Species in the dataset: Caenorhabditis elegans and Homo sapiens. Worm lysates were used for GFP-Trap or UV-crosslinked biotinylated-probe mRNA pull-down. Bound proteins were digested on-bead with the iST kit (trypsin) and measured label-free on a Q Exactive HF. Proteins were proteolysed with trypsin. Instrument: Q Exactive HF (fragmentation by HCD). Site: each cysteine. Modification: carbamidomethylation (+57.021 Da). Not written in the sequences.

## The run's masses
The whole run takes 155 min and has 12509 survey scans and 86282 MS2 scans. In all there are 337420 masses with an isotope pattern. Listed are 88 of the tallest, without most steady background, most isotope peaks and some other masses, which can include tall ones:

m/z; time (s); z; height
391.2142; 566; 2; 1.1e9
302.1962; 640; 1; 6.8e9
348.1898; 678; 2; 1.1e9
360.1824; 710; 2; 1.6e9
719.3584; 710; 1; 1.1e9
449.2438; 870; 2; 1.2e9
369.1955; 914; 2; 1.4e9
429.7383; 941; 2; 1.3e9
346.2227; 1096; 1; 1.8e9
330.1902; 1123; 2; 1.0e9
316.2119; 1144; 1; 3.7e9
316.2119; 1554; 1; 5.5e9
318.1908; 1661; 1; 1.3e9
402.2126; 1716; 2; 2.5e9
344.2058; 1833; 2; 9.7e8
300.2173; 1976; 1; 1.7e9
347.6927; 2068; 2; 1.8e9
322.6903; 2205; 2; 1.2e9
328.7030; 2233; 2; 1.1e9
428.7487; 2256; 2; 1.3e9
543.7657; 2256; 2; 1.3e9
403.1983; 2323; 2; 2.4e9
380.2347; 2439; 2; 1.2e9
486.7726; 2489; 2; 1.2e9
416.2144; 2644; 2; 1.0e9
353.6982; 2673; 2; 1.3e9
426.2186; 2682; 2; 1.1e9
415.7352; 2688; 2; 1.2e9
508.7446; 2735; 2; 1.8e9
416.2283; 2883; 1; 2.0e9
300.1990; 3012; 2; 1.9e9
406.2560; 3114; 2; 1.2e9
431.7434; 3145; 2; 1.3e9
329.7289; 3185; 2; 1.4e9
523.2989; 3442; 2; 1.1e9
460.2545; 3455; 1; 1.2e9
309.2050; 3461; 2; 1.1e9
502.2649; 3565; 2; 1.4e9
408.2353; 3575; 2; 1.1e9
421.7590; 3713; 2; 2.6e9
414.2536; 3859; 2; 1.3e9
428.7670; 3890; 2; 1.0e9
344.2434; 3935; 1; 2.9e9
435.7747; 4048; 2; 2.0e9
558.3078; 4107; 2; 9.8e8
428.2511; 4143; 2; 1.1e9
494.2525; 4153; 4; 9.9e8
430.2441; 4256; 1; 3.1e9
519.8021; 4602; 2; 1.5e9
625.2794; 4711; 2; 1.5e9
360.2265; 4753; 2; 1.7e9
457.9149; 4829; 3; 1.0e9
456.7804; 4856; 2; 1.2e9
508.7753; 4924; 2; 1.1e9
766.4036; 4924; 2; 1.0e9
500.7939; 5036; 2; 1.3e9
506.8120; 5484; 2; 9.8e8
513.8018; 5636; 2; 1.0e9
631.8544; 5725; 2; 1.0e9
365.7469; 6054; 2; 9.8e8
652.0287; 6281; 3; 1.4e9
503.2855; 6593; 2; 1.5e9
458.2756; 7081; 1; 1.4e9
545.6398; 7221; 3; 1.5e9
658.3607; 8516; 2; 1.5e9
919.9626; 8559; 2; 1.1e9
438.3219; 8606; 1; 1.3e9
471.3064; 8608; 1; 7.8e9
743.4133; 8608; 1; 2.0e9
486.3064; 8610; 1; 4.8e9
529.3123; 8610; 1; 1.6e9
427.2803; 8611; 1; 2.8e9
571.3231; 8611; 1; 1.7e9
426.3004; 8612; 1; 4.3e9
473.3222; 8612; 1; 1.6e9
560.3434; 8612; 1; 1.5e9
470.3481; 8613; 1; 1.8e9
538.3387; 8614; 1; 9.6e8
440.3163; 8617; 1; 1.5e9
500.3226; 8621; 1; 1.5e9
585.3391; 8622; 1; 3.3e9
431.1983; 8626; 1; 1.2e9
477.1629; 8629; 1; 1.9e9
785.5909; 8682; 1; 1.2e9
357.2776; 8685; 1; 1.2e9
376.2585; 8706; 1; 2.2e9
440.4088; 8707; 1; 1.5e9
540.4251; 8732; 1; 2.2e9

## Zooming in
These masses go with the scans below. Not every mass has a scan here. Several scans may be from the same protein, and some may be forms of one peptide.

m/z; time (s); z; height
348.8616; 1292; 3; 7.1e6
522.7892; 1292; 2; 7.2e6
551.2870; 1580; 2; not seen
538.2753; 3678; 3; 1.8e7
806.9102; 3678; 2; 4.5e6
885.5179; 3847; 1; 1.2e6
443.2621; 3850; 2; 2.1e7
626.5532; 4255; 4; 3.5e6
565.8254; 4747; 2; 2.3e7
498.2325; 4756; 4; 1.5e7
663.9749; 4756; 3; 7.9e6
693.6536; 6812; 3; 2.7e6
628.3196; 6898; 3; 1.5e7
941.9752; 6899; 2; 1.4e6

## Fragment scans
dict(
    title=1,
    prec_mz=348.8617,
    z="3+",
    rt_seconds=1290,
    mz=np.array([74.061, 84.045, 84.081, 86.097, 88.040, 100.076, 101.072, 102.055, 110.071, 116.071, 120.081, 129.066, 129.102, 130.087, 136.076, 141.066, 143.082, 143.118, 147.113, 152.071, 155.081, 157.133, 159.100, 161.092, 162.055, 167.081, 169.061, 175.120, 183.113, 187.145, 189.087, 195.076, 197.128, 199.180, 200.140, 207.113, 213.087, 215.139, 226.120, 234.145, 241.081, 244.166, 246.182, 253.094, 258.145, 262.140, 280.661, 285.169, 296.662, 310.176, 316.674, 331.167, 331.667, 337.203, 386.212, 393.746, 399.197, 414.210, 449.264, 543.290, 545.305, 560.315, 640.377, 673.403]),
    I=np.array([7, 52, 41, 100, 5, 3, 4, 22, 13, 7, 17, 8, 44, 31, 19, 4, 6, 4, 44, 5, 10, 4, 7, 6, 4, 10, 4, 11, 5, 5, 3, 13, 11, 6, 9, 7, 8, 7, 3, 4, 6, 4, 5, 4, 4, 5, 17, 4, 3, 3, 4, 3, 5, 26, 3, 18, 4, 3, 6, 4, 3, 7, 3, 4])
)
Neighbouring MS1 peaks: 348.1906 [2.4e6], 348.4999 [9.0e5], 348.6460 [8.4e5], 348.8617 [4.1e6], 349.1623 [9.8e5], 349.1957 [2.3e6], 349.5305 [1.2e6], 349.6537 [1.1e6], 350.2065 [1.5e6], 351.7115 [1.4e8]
Matched peaks:
| m/z | ion |
|---|---|
| 147.113 | y1 +K |
| 74.061 | y1²⁺ |
| 560.315 | y4 +RQE |
| 280.661 | y4²⁺ |
| 673.403 | y5 +I |
| 337.203 | y5²⁺ |
| 393.746 | y6²⁺ +L |
| 129.102 | y1-H2O |
| 130.087 | y1-NH3 |
| 258.145 | y2-H2O |
| 543.290 | y4-NH3 |
| 449.264 | y7-H2O²⁺ |
| 241.081 | b2-H2O |
| 102.055 | a1 |
| 285.169 | internal-RQ |
| 414.210 | internal-RQE |
| 84.045 | imm E-H2O |
| 84.081 | imm K-NH3 |
| 86.097 | imm L/I |
| 101.072 | imm Q |
Peptide matches:
  EELIRQEK (98%)
From: Spectrin beta chain (unc-70, E0AHA7)

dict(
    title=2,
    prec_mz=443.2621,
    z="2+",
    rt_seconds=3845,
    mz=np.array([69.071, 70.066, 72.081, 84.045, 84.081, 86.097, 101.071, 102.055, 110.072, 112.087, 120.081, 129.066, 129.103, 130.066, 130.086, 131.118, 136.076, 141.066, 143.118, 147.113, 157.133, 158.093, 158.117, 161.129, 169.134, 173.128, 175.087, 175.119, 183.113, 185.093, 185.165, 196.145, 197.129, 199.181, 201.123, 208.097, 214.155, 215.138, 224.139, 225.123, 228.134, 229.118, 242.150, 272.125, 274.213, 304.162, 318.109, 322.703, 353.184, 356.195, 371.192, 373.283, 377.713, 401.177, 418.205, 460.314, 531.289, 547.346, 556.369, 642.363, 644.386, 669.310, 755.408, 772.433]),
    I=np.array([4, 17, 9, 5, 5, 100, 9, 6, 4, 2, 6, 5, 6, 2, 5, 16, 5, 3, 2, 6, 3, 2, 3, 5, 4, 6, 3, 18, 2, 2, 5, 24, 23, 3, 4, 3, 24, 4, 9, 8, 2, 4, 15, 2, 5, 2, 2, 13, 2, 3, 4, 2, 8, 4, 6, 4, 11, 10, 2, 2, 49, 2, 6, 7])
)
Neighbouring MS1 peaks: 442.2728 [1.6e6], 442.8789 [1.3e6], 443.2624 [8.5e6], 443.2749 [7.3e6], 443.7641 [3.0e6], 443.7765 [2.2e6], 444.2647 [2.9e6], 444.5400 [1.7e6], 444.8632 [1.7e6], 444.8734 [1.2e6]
Matched peaks:
| m/z | ion |
|---|---|
| 175.119 | y1 +R |
| 304.162 | y2 +E |
| 418.205 | y3 +N |
| 531.289 | y4 +L |
| 772.433 | y6 +QL |
| 242.150 | b2 +IQ |
| 158.093 | y1-NH3 |
| 401.177 | y3-NH3 |
| 755.408 | y6-NH3 |
| 377.713 | y6-H2O²⁺ |
| 224.139 | b2-H2O |
| 225.123 | b2-NH3 |
| 214.155 | a2 |
| 228.134 | internal-LN |
| 84.045 | imm E-H2O |
| 86.097 | imm L/I |
| 101.071 | imm Q |
| 102.055 | imm E |
| 112.087 | imm R-NH3 |
Peptide matches:
  IQLLNER (95%)
From: Spectrin beta chain (unc-70, E0AHA7)

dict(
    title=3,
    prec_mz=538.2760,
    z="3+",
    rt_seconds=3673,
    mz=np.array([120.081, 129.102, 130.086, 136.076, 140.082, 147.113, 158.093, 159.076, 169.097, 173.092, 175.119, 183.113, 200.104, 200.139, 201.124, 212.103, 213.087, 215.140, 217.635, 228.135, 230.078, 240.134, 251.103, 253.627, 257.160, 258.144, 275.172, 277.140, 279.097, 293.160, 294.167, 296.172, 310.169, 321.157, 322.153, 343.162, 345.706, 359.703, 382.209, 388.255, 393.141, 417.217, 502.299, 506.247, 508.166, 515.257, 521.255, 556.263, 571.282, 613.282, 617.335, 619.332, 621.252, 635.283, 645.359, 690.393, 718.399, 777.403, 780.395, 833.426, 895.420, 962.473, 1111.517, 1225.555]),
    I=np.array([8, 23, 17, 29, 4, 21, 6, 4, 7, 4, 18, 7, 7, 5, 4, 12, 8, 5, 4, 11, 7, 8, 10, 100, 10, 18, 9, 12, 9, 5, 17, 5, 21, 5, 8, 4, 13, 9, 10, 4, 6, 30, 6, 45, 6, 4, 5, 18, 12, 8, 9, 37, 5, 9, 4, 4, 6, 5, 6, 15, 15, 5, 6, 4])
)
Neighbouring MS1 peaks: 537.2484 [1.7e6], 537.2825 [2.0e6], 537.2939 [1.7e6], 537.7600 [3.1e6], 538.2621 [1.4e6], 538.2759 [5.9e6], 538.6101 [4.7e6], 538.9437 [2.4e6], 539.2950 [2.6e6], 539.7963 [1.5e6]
Matched peaks:
| m/z | ion |
|---|---|
| 147.113 | y1 +K |
| 275.172 | y2 +Q |
| 388.255 | y3 +L |
| 502.299 | y4 +N |
| 780.395 | y6 +YD |
| 895.420 | y7 +D |
| 294.167 | b2 +HR |
| 506.247 | b4 +PD |
| 253.627 | b4²⁺ |
| 619.332 | b5 +L |
| 310.169 | b5²⁺ |
| 718.399 | b6 +V |
| 359.703 | b6²⁺ |
| 833.426 | b7 +D |
| 417.217 | b7²⁺ |
| 1111.517 | b9 +YD |
| 556.263 | b9²⁺ |
| 1225.555 | b10 +N |
| 613.282 | b10²⁺ |
| 129.102 | y1-H2O |
| 130.086 | y1-NH3 |
| 257.160 | y2-H2O |
| 258.144 | y2-NH3 |
| 277.140 | b2-NH3 |
| 200.139 | internal-NL-CO |
| 213.087 | internal-PD |
| 228.135 | internal-NL |
| 230.078 | internal-DN |
| 251.103 | internal-DY-CO |
| 279.097 | internal-DY |
| 343.162 | internal-DNL |
| 393.141 | internal-YDN |
| 508.166 | internal-DYDN |
| 136.076 | imm Y |
Peptide matches:
  HRPDLVDYDNLQK (99%)
From: Spectrin beta chain (unc-70, E0AHA7)

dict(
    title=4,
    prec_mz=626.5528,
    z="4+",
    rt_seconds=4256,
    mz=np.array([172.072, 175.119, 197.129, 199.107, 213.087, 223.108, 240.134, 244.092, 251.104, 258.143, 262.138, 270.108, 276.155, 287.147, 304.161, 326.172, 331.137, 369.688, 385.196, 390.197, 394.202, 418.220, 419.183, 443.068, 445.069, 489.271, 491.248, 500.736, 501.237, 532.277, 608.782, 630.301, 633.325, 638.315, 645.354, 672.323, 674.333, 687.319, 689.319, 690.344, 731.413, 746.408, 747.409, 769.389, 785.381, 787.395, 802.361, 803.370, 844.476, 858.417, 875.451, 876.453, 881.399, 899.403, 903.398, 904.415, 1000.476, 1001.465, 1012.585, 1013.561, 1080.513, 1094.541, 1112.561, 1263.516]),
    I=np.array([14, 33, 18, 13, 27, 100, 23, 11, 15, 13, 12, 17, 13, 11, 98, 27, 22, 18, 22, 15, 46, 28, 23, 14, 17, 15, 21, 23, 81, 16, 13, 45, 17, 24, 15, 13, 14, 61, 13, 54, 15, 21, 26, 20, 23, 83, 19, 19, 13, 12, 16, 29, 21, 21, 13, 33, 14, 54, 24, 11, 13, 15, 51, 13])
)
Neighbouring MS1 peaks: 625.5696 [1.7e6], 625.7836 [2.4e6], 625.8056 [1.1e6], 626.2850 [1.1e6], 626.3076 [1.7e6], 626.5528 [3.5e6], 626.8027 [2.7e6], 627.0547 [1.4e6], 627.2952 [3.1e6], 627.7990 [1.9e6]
Matched peaks:
| m/z | ion |
|---|---|
| 175.119 | y1 +R |
| 304.161 | y2 +E |
| 419.183 | y3 +D |
| 532.277 | y4 +I |
| 633.325 | y5 +T |
| 690.344 | y6 +G |
| 787.395 | y7 +P |
| 394.202 | y7²⁺ |
| 1112.561 | y10 +PVE |
| 418.220 | b3 +FRN |
| 258.143 | b4²⁺ +P |
| 630.301 | b5 +D |
| 687.319 | b6 +G |
| 899.403 | b8 +PD |
| 672.323 | y6-H2O |
| 769.389 | y7-H2O |
| 385.196 | y7-H2O²⁺ |
| 1094.541 | y10-H2O |
| 287.147 | b2-NH3 |
| 881.399 | b8-H2O |
| 785.381 | b15-H2O²⁺ |
| 197.129 | internal-PV |
| 213.087 | internal-PD |
| 270.108 | internal-PDG |
| 326.172 | internal-PVE |
Peptide matches:
  FRNPDGPDGSGYKPVEPGTIDER (99%)
From: Spectrin beta chain (unc-70, E0AHA7)

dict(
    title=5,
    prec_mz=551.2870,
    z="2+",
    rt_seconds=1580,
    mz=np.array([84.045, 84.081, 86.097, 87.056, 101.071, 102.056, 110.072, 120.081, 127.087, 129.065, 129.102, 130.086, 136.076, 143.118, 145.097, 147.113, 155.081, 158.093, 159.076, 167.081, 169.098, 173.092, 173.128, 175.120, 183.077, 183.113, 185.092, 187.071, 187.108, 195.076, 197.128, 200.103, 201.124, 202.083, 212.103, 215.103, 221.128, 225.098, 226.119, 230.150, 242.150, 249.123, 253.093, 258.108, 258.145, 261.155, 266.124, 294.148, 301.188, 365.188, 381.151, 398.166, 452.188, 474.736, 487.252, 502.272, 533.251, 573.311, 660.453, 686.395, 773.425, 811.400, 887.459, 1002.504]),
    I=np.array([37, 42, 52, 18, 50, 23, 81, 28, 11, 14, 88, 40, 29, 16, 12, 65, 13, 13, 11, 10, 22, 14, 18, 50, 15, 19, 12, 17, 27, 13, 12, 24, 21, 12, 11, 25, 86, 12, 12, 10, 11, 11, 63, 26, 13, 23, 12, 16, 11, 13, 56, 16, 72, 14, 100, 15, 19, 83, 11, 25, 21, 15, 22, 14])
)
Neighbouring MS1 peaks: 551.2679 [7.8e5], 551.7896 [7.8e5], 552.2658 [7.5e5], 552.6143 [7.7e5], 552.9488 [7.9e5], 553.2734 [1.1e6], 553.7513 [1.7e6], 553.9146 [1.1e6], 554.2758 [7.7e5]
Matched peaks:
| m/z | ion |
|---|---|
| 175.120 | y1 +R |
| 502.272 | y4 +QAQ |
| 573.311 | y5 +A |
| 686.395 | y6 +I |
| 773.425 | y7 +S |
| 887.459 | y8 +N |
| 1002.504 | y9 +N[Deamidated] |
| 215.103 | b2 +VN[Deamidated] |
| 158.093 | y1-NH3 |
| 398.166 | b4-H2O |
| 187.108 | a2 |
| 84.045 | imm Q-NH3 |
| 86.097 | imm L/I |
| 87.056 | imm N |
| 101.071 | imm Q |
Peptide matches:
  VN[Deamidated]NSIAQAQR (99%)
From: Spectrin beta chain (unc-70, E0AHA7)

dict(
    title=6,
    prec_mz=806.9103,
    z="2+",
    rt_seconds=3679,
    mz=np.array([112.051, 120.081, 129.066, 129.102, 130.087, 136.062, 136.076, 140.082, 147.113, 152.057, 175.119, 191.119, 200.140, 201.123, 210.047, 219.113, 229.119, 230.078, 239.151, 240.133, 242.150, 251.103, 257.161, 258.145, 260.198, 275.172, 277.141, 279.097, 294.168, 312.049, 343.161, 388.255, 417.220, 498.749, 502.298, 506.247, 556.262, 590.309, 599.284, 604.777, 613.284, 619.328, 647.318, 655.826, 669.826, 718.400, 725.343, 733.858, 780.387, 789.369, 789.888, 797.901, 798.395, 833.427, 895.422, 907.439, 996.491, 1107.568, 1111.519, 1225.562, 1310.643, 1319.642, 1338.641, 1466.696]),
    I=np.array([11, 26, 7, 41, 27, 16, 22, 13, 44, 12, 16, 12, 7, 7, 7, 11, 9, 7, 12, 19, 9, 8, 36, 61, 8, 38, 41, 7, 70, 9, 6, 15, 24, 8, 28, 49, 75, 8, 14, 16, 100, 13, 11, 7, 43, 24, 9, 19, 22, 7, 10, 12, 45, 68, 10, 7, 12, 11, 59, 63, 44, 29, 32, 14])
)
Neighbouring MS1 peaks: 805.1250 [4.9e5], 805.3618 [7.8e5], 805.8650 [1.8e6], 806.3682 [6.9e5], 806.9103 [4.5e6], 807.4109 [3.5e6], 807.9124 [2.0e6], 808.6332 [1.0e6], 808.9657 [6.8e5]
Same neutral mass as scan 3, in a different charge state and at about the same time. Recurring here: that scan's b10, b10²⁺, y1, y2, y3, y4, y6 and y7.
Matched peaks:
| m/z | ion |
|---|---|
| 147.113 | y1 +K |
| 275.172 | y2 +Q |
| 388.255 | y3 +L |
| 502.298 | y4 +N |
| 780.387 | y6 +YD |
| 895.422 | y7 +D |
| 1107.568 | y9 +LV |
| 1319.642 | y11 +PD |
| 294.168 | b2 +HR |
| 506.247 | b4 +PD |
| 619.328 | b5 +L |
| 718.400 | b6 +V |
| 833.427 | b7 +D |
| 417.220 | b7²⁺ |
| 996.491 | b8 +Y |
| 498.749 | b8²⁺ |
| 1111.519 | b9 +D |
| 556.262 | b9²⁺ |
| 1225.562 | b10 +N |
| 613.284 | b10²⁺ |
| 1338.641 | b11 +L |
| 669.826 | b11²⁺ |
| 1466.696 | b12 +Q |
| 733.858 | b12²⁺ |
| 129.102 | y1-H2O |
| 130.087 | y1-NH3 |
| 257.161 | y2-H2O |
| 258.145 | y2-NH3 |
| 277.141 | b2-NH3 |
| 725.343 | b12-NH3²⁺ |
| 1310.643 | a11 |
| 797.901 | p-H2O²⁺ |
| 798.395 | p-NH3²⁺ |
| 201.123 | internal-DL-CO |
| 229.119 | internal-DL |
| 230.078 | internal-DN |
| 242.150 | internal-LQ |
| 251.103 | internal-DY-CO |
| 279.097 | internal-DY |
| 343.161 | internal-DNL |
| 136.076 | imm Y |
Peptide matches:
  HRPDLVDYDNLQK (99%)
From: Spectrin beta chain (unc-70, E0AHA7)

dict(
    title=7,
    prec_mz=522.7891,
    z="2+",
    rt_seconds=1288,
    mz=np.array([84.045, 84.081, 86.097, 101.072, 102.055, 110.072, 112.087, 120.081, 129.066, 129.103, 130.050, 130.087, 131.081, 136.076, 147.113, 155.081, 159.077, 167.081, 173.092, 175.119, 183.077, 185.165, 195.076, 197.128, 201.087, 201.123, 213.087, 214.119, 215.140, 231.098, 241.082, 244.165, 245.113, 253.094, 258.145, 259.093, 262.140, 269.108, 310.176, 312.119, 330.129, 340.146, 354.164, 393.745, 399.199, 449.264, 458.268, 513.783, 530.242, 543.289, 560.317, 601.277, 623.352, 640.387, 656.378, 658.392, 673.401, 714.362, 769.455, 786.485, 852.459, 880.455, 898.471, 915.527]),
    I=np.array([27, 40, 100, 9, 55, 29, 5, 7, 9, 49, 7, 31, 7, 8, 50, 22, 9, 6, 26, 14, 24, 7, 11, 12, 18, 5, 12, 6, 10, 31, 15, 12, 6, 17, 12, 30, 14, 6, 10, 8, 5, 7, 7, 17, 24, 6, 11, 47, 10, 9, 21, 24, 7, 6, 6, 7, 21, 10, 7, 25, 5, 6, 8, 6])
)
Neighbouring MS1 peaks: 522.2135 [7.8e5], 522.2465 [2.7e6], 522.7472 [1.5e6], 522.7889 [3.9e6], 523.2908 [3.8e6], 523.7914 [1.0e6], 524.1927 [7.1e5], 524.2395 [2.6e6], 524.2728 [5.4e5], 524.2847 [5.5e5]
Same neutral mass as scan 1, in a different charge state and at about the same time. Shared peaks include that scan's y1, y4, y5 and y6²⁺.
Matched peaks:
| m/z | ion |
|---|---|
| 147.113 | y1 +K |
| 560.317 | y4 +RQE |
| 673.401 | y5 +I |
| 786.485 | y6 +L |
| 393.745 | y6²⁺ |
| 915.527 | y7 +E |
| 458.268 | y7²⁺ |
| 259.093 | b2 +EE |
| 898.471 | b7 |
| 129.103 | y1-H2O |
| 130.087 | y1-NH3 |
| 258.145 | y2-H2O |
| 543.289 | y4-NH3 |
| 656.378 | y5-NH3 |
| 769.455 | y6-NH3 |
| 449.264 | y7-H2O²⁺ |
| 241.082 | b2-H2O |
| 354.164 | b3-H2O |
| 623.352 | b5-H2O |
| 880.455 | b7-H2O |
| 102.055 | a1 |
| 231.098 | a2 |
| 513.783 | p-H2O²⁺ |
| 84.045 | imm E-H2O |
| 84.081 | imm K-NH3 |
| 86.097 | imm L/I |
| 101.072 | imm Q |
| 112.087 | imm R-NH3 |
Peptide matches:
  EELIRQEK (99%)
From: Spectrin beta chain (unc-70, E0AHA7)

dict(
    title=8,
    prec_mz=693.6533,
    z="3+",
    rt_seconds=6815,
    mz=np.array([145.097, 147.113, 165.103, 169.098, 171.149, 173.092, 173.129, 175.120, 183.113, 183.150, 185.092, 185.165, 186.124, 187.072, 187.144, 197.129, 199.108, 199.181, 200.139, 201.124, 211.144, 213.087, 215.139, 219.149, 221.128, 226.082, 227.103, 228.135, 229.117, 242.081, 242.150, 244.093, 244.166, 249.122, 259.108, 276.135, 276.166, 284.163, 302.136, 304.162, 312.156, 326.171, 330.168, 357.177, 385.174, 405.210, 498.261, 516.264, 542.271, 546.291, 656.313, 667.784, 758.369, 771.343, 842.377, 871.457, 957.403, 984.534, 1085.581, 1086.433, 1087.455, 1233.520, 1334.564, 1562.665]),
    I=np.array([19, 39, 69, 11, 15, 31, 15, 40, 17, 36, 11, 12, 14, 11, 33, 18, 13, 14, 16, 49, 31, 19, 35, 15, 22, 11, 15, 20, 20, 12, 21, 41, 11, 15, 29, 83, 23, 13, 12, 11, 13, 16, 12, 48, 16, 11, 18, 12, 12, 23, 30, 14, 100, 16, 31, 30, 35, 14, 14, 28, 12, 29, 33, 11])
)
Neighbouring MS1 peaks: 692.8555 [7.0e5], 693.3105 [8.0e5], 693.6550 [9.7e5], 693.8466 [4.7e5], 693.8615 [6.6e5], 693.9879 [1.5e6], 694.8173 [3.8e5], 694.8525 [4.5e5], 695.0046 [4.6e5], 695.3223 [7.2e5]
Matched peaks:
| m/z | ion |
|---|---|
| 175.120 | y1 +R |
| 276.166 | y2 +T |
| 405.210 | y3 +E |
| 542.271 | y4 +H |
| 656.313 | y5 +N |
| 771.343 | y6 +D |
| 842.377 | y7 +A |
| 957.403 | y8 +D |
| 1233.520 | y10 +FE |
| 1334.564 | y11 +T |
| 667.784 | y11²⁺ |
| 1562.665 | y13 +DI |
| 276.135 | b2 +FQ |
| 259.108 | b2-NH3 |
| 312.156 | internal-DIT-H2O |
| 330.168 | internal-DIT |
| 357.177 | internal-IQD |
Peptide matches:
  FQIQDITFEDADNHETR (99%)
From: Spectrin beta chain (unc-70, E0AHA7)

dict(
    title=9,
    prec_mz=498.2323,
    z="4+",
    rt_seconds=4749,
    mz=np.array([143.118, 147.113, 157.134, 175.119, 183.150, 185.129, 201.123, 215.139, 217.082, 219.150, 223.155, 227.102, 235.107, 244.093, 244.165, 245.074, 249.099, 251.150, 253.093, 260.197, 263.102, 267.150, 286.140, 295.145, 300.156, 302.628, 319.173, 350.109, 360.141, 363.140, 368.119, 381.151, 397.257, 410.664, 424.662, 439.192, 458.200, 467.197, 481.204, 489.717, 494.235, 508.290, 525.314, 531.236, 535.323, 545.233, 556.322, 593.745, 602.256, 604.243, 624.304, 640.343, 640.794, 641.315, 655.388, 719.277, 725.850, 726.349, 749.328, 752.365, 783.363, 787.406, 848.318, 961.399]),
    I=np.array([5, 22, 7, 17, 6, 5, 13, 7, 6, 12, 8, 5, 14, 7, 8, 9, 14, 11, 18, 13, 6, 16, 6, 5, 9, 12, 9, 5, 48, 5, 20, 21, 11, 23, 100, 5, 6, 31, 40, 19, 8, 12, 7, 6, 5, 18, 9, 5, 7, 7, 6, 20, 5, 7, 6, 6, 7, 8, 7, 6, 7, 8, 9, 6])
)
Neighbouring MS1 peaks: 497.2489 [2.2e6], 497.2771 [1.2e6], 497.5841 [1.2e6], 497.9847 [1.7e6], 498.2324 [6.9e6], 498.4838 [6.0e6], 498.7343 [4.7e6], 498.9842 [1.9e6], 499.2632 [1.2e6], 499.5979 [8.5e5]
Matched peaks:
| m/z | ion |
|---|---|
| 147.113 | y1 +K |
| 260.197 | y2 +I |
| 397.257 | y3 +H |
| 525.314 | y4 +Q |
| 640.343 | y5 +D |
| 787.406 | y6 +F |
| 253.093 | b2 +HD |
| 368.119 | b3 +D |
| 604.243 | b5 +VH |
| 302.628 | b5²⁺ |
| 719.277 | b6 +D |
| 360.141 | b6²⁺ |
| 848.318 | b7 +E |
| 424.662 | b7²⁺ |
| 961.399 | b8 +L |
| 481.204 | b8²⁺ |
| 545.233 | b9²⁺ +Q |
| 602.256 | b10²⁺ +N |
| 508.290 | y4-NH3 |
| 350.109 | b3-H2O |
| 593.745 | b10-NH3²⁺ |
| 223.155 | internal-HI-CO |
| 235.107 | internal-FD-CO |
| 244.093 | internal-DQ |
| 251.150 | internal-HI |
| 263.102 | internal-FD |
| 381.151 | internal-DQH |
| 494.235 | internal-DQHI |
Peptide matches:
  HDDVHDELQNFDQHIK (99%)
From: Spectrin beta chain (unc-70, E0AHA7)

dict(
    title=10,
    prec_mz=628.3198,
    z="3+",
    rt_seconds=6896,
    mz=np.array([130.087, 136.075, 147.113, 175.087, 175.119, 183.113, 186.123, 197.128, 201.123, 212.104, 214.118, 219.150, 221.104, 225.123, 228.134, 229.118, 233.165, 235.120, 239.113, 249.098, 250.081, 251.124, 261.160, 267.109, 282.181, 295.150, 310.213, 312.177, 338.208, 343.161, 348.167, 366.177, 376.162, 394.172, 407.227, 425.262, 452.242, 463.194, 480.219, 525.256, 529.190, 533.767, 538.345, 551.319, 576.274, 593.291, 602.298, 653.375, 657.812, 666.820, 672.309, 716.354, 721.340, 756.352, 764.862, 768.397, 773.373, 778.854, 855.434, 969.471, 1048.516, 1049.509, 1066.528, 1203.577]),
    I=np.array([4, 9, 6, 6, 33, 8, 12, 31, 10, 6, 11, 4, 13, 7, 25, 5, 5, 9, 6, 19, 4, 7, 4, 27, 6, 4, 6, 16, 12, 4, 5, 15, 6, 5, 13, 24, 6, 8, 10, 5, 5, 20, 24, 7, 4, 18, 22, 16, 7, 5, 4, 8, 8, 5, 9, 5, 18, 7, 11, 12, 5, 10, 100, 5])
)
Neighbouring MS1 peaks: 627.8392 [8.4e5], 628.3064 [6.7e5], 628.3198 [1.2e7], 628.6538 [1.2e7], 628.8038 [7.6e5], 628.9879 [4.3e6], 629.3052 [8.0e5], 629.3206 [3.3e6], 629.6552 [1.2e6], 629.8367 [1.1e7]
Matched peaks:
| m/z | ion |
|---|---|
| 175.119 | y1 +R |
| 312.177 | y2 +H |
| 425.262 | y3 +L |
| 538.345 | y4 +I |
| 653.375 | y5 +D |
| 768.397 | y6 +D |
| 855.434 | y7 +S |
| 969.471 | y8 +N |
| 1066.528 | y9 +P |
| 533.767 | y9²⁺ |
| 1203.577 | y10 +H |
| 602.298 | y10²⁺ |
| 666.820 | y11²⁺ +E |
| 716.354 | y12²⁺ +V |
| 773.373 | y13²⁺ +N |
| 225.123 | b2 +[Gln->pyro-Glu]-QL |
| 338.208 | b3 +L |
| 551.319 | b5 +NV |
| 295.150 | y2-NH3 |
| 261.160 | y4-NH3²⁺ |
| 1048.516 | y9-H2O |
| 1049.509 | y9-NH3 |
| 525.256 | y9-NH3²⁺ |
| 593.291 | y10-H2O²⁺ |
| 657.812 | y11-H2O²⁺ |
| 764.862 | y13-NH3²⁺ |
| 721.340 | b13-NH3²⁺ |
| 197.128 | a2 |
| 310.213 | a3 |
| 186.123 | internal-NV-CO |
| 201.123 | internal-VE-CO |
| 212.104 | internal-PN |
| 214.118 | internal-NV |
| 228.134 | internal-LN |
| 229.118 | internal-VE |
| 235.120 | internal-HP |
| 239.113 | internal-EH-CO |
| 249.098 | internal-EH-H2O |
| 267.109 | internal-EH |
| 343.161 | internal-NVE |
| 348.167 | internal-VEH-H2O |
| 366.177 | internal-VEH |
| 480.219 | internal-NVEH |
| 529.190 | internal-PNSDD |
Peptide matches:
  [Gln->pyro-Glu]-QLLNVEHPNSDDILHR (99%)
From: Spectrin beta chain (unc-70, E0AHA7)

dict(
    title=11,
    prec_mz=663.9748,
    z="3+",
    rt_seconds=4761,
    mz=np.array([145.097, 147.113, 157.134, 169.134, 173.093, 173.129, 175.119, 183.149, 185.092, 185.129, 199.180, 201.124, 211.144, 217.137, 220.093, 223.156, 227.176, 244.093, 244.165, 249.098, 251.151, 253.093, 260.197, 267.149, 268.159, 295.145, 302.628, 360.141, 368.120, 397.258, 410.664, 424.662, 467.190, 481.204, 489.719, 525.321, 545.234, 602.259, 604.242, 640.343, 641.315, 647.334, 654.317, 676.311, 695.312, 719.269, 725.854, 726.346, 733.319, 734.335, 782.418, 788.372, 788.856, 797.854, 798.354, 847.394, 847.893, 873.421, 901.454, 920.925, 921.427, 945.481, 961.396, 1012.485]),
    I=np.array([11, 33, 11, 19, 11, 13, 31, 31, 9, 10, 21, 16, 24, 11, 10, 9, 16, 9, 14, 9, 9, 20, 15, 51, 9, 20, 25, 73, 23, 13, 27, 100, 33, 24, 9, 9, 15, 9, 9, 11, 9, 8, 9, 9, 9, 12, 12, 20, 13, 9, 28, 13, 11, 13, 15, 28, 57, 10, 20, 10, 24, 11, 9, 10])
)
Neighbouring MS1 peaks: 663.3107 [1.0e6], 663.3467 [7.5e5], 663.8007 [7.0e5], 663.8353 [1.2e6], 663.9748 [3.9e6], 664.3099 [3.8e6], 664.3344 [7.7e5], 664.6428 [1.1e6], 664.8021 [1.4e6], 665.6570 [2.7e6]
The same neutral mass as scan 9, in a different charge state and at about the same time. Recurring here: scan 9's b8, b8²⁺, b9²⁺, b10²⁺, y1, y2, y3 and y5.
Matched peaks:
| m/z | ion |
|---|---|
| 147.113 | y1 +K |
| 260.197 | y2 +I |
| 397.258 | y3 +H |
| 640.343 | y5 +DQ |
| 901.454 | y7 +NF |
| 253.093 | b2 +HD |
| 368.120 | b3 +D |
| 467.190 | b4 +V |
| 604.242 | b5 +H |
| 302.628 | b5²⁺ |
| 719.269 | b6 +D |
| 360.141 | b6²⁺ |
| 424.662 | b7²⁺ +E |
| 961.396 | b8 +L |
| 481.204 | b8²⁺ |
| 545.234 | b9²⁺ +Q |
| 602.259 | b10²⁺ +N |
| 1012.485 | y8-NH3 |
Peptide matches:
  HDDVHDELQNFDQHIK (99%)
From: Spectrin beta chain (unc-70, E0AHA7)

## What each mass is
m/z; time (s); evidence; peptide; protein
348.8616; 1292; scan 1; EELIRQEK; unc-70
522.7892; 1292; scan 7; EELIRQEK; unc-70
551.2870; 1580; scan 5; VN[Deamidated]NSIAQAQR; unc-70
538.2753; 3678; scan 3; HRPDLVDYDNLQK; unc-70
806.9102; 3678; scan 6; HRPDLVDYDNLQK; unc-70
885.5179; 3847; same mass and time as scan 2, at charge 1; IQLLNER; unc-70
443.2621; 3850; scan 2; IQLLNER; unc-70
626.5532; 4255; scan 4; FRNPDGPDGSGYKPVEPGTIDER; unc-70
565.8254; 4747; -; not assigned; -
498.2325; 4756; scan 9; HDDVHDELQNFDQHIK; unc-70
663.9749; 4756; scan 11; HDDVHDELQNFDQHIK; unc-70
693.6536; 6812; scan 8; FQIQDITFEDADNHETR; unc-70
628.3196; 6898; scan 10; [Gln->pyro-Glu]-QLLNVEHPNSDDILHR; unc-70
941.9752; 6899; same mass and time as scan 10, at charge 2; [Gln->pyro-Glu]-QLLNVEHPNSDDILHR; unc-70

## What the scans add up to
- Scans 1, 2, 3, 4, 5, 6, 7, 8, 9, 10 and 11: 8 peptides of Spectrin beta chain (unc-70, E0AHA7). These scans cover residues 212-228, 270-282, 377-383, 467-474, 639-671, 845-860 and 973-988 of its 2326 residues.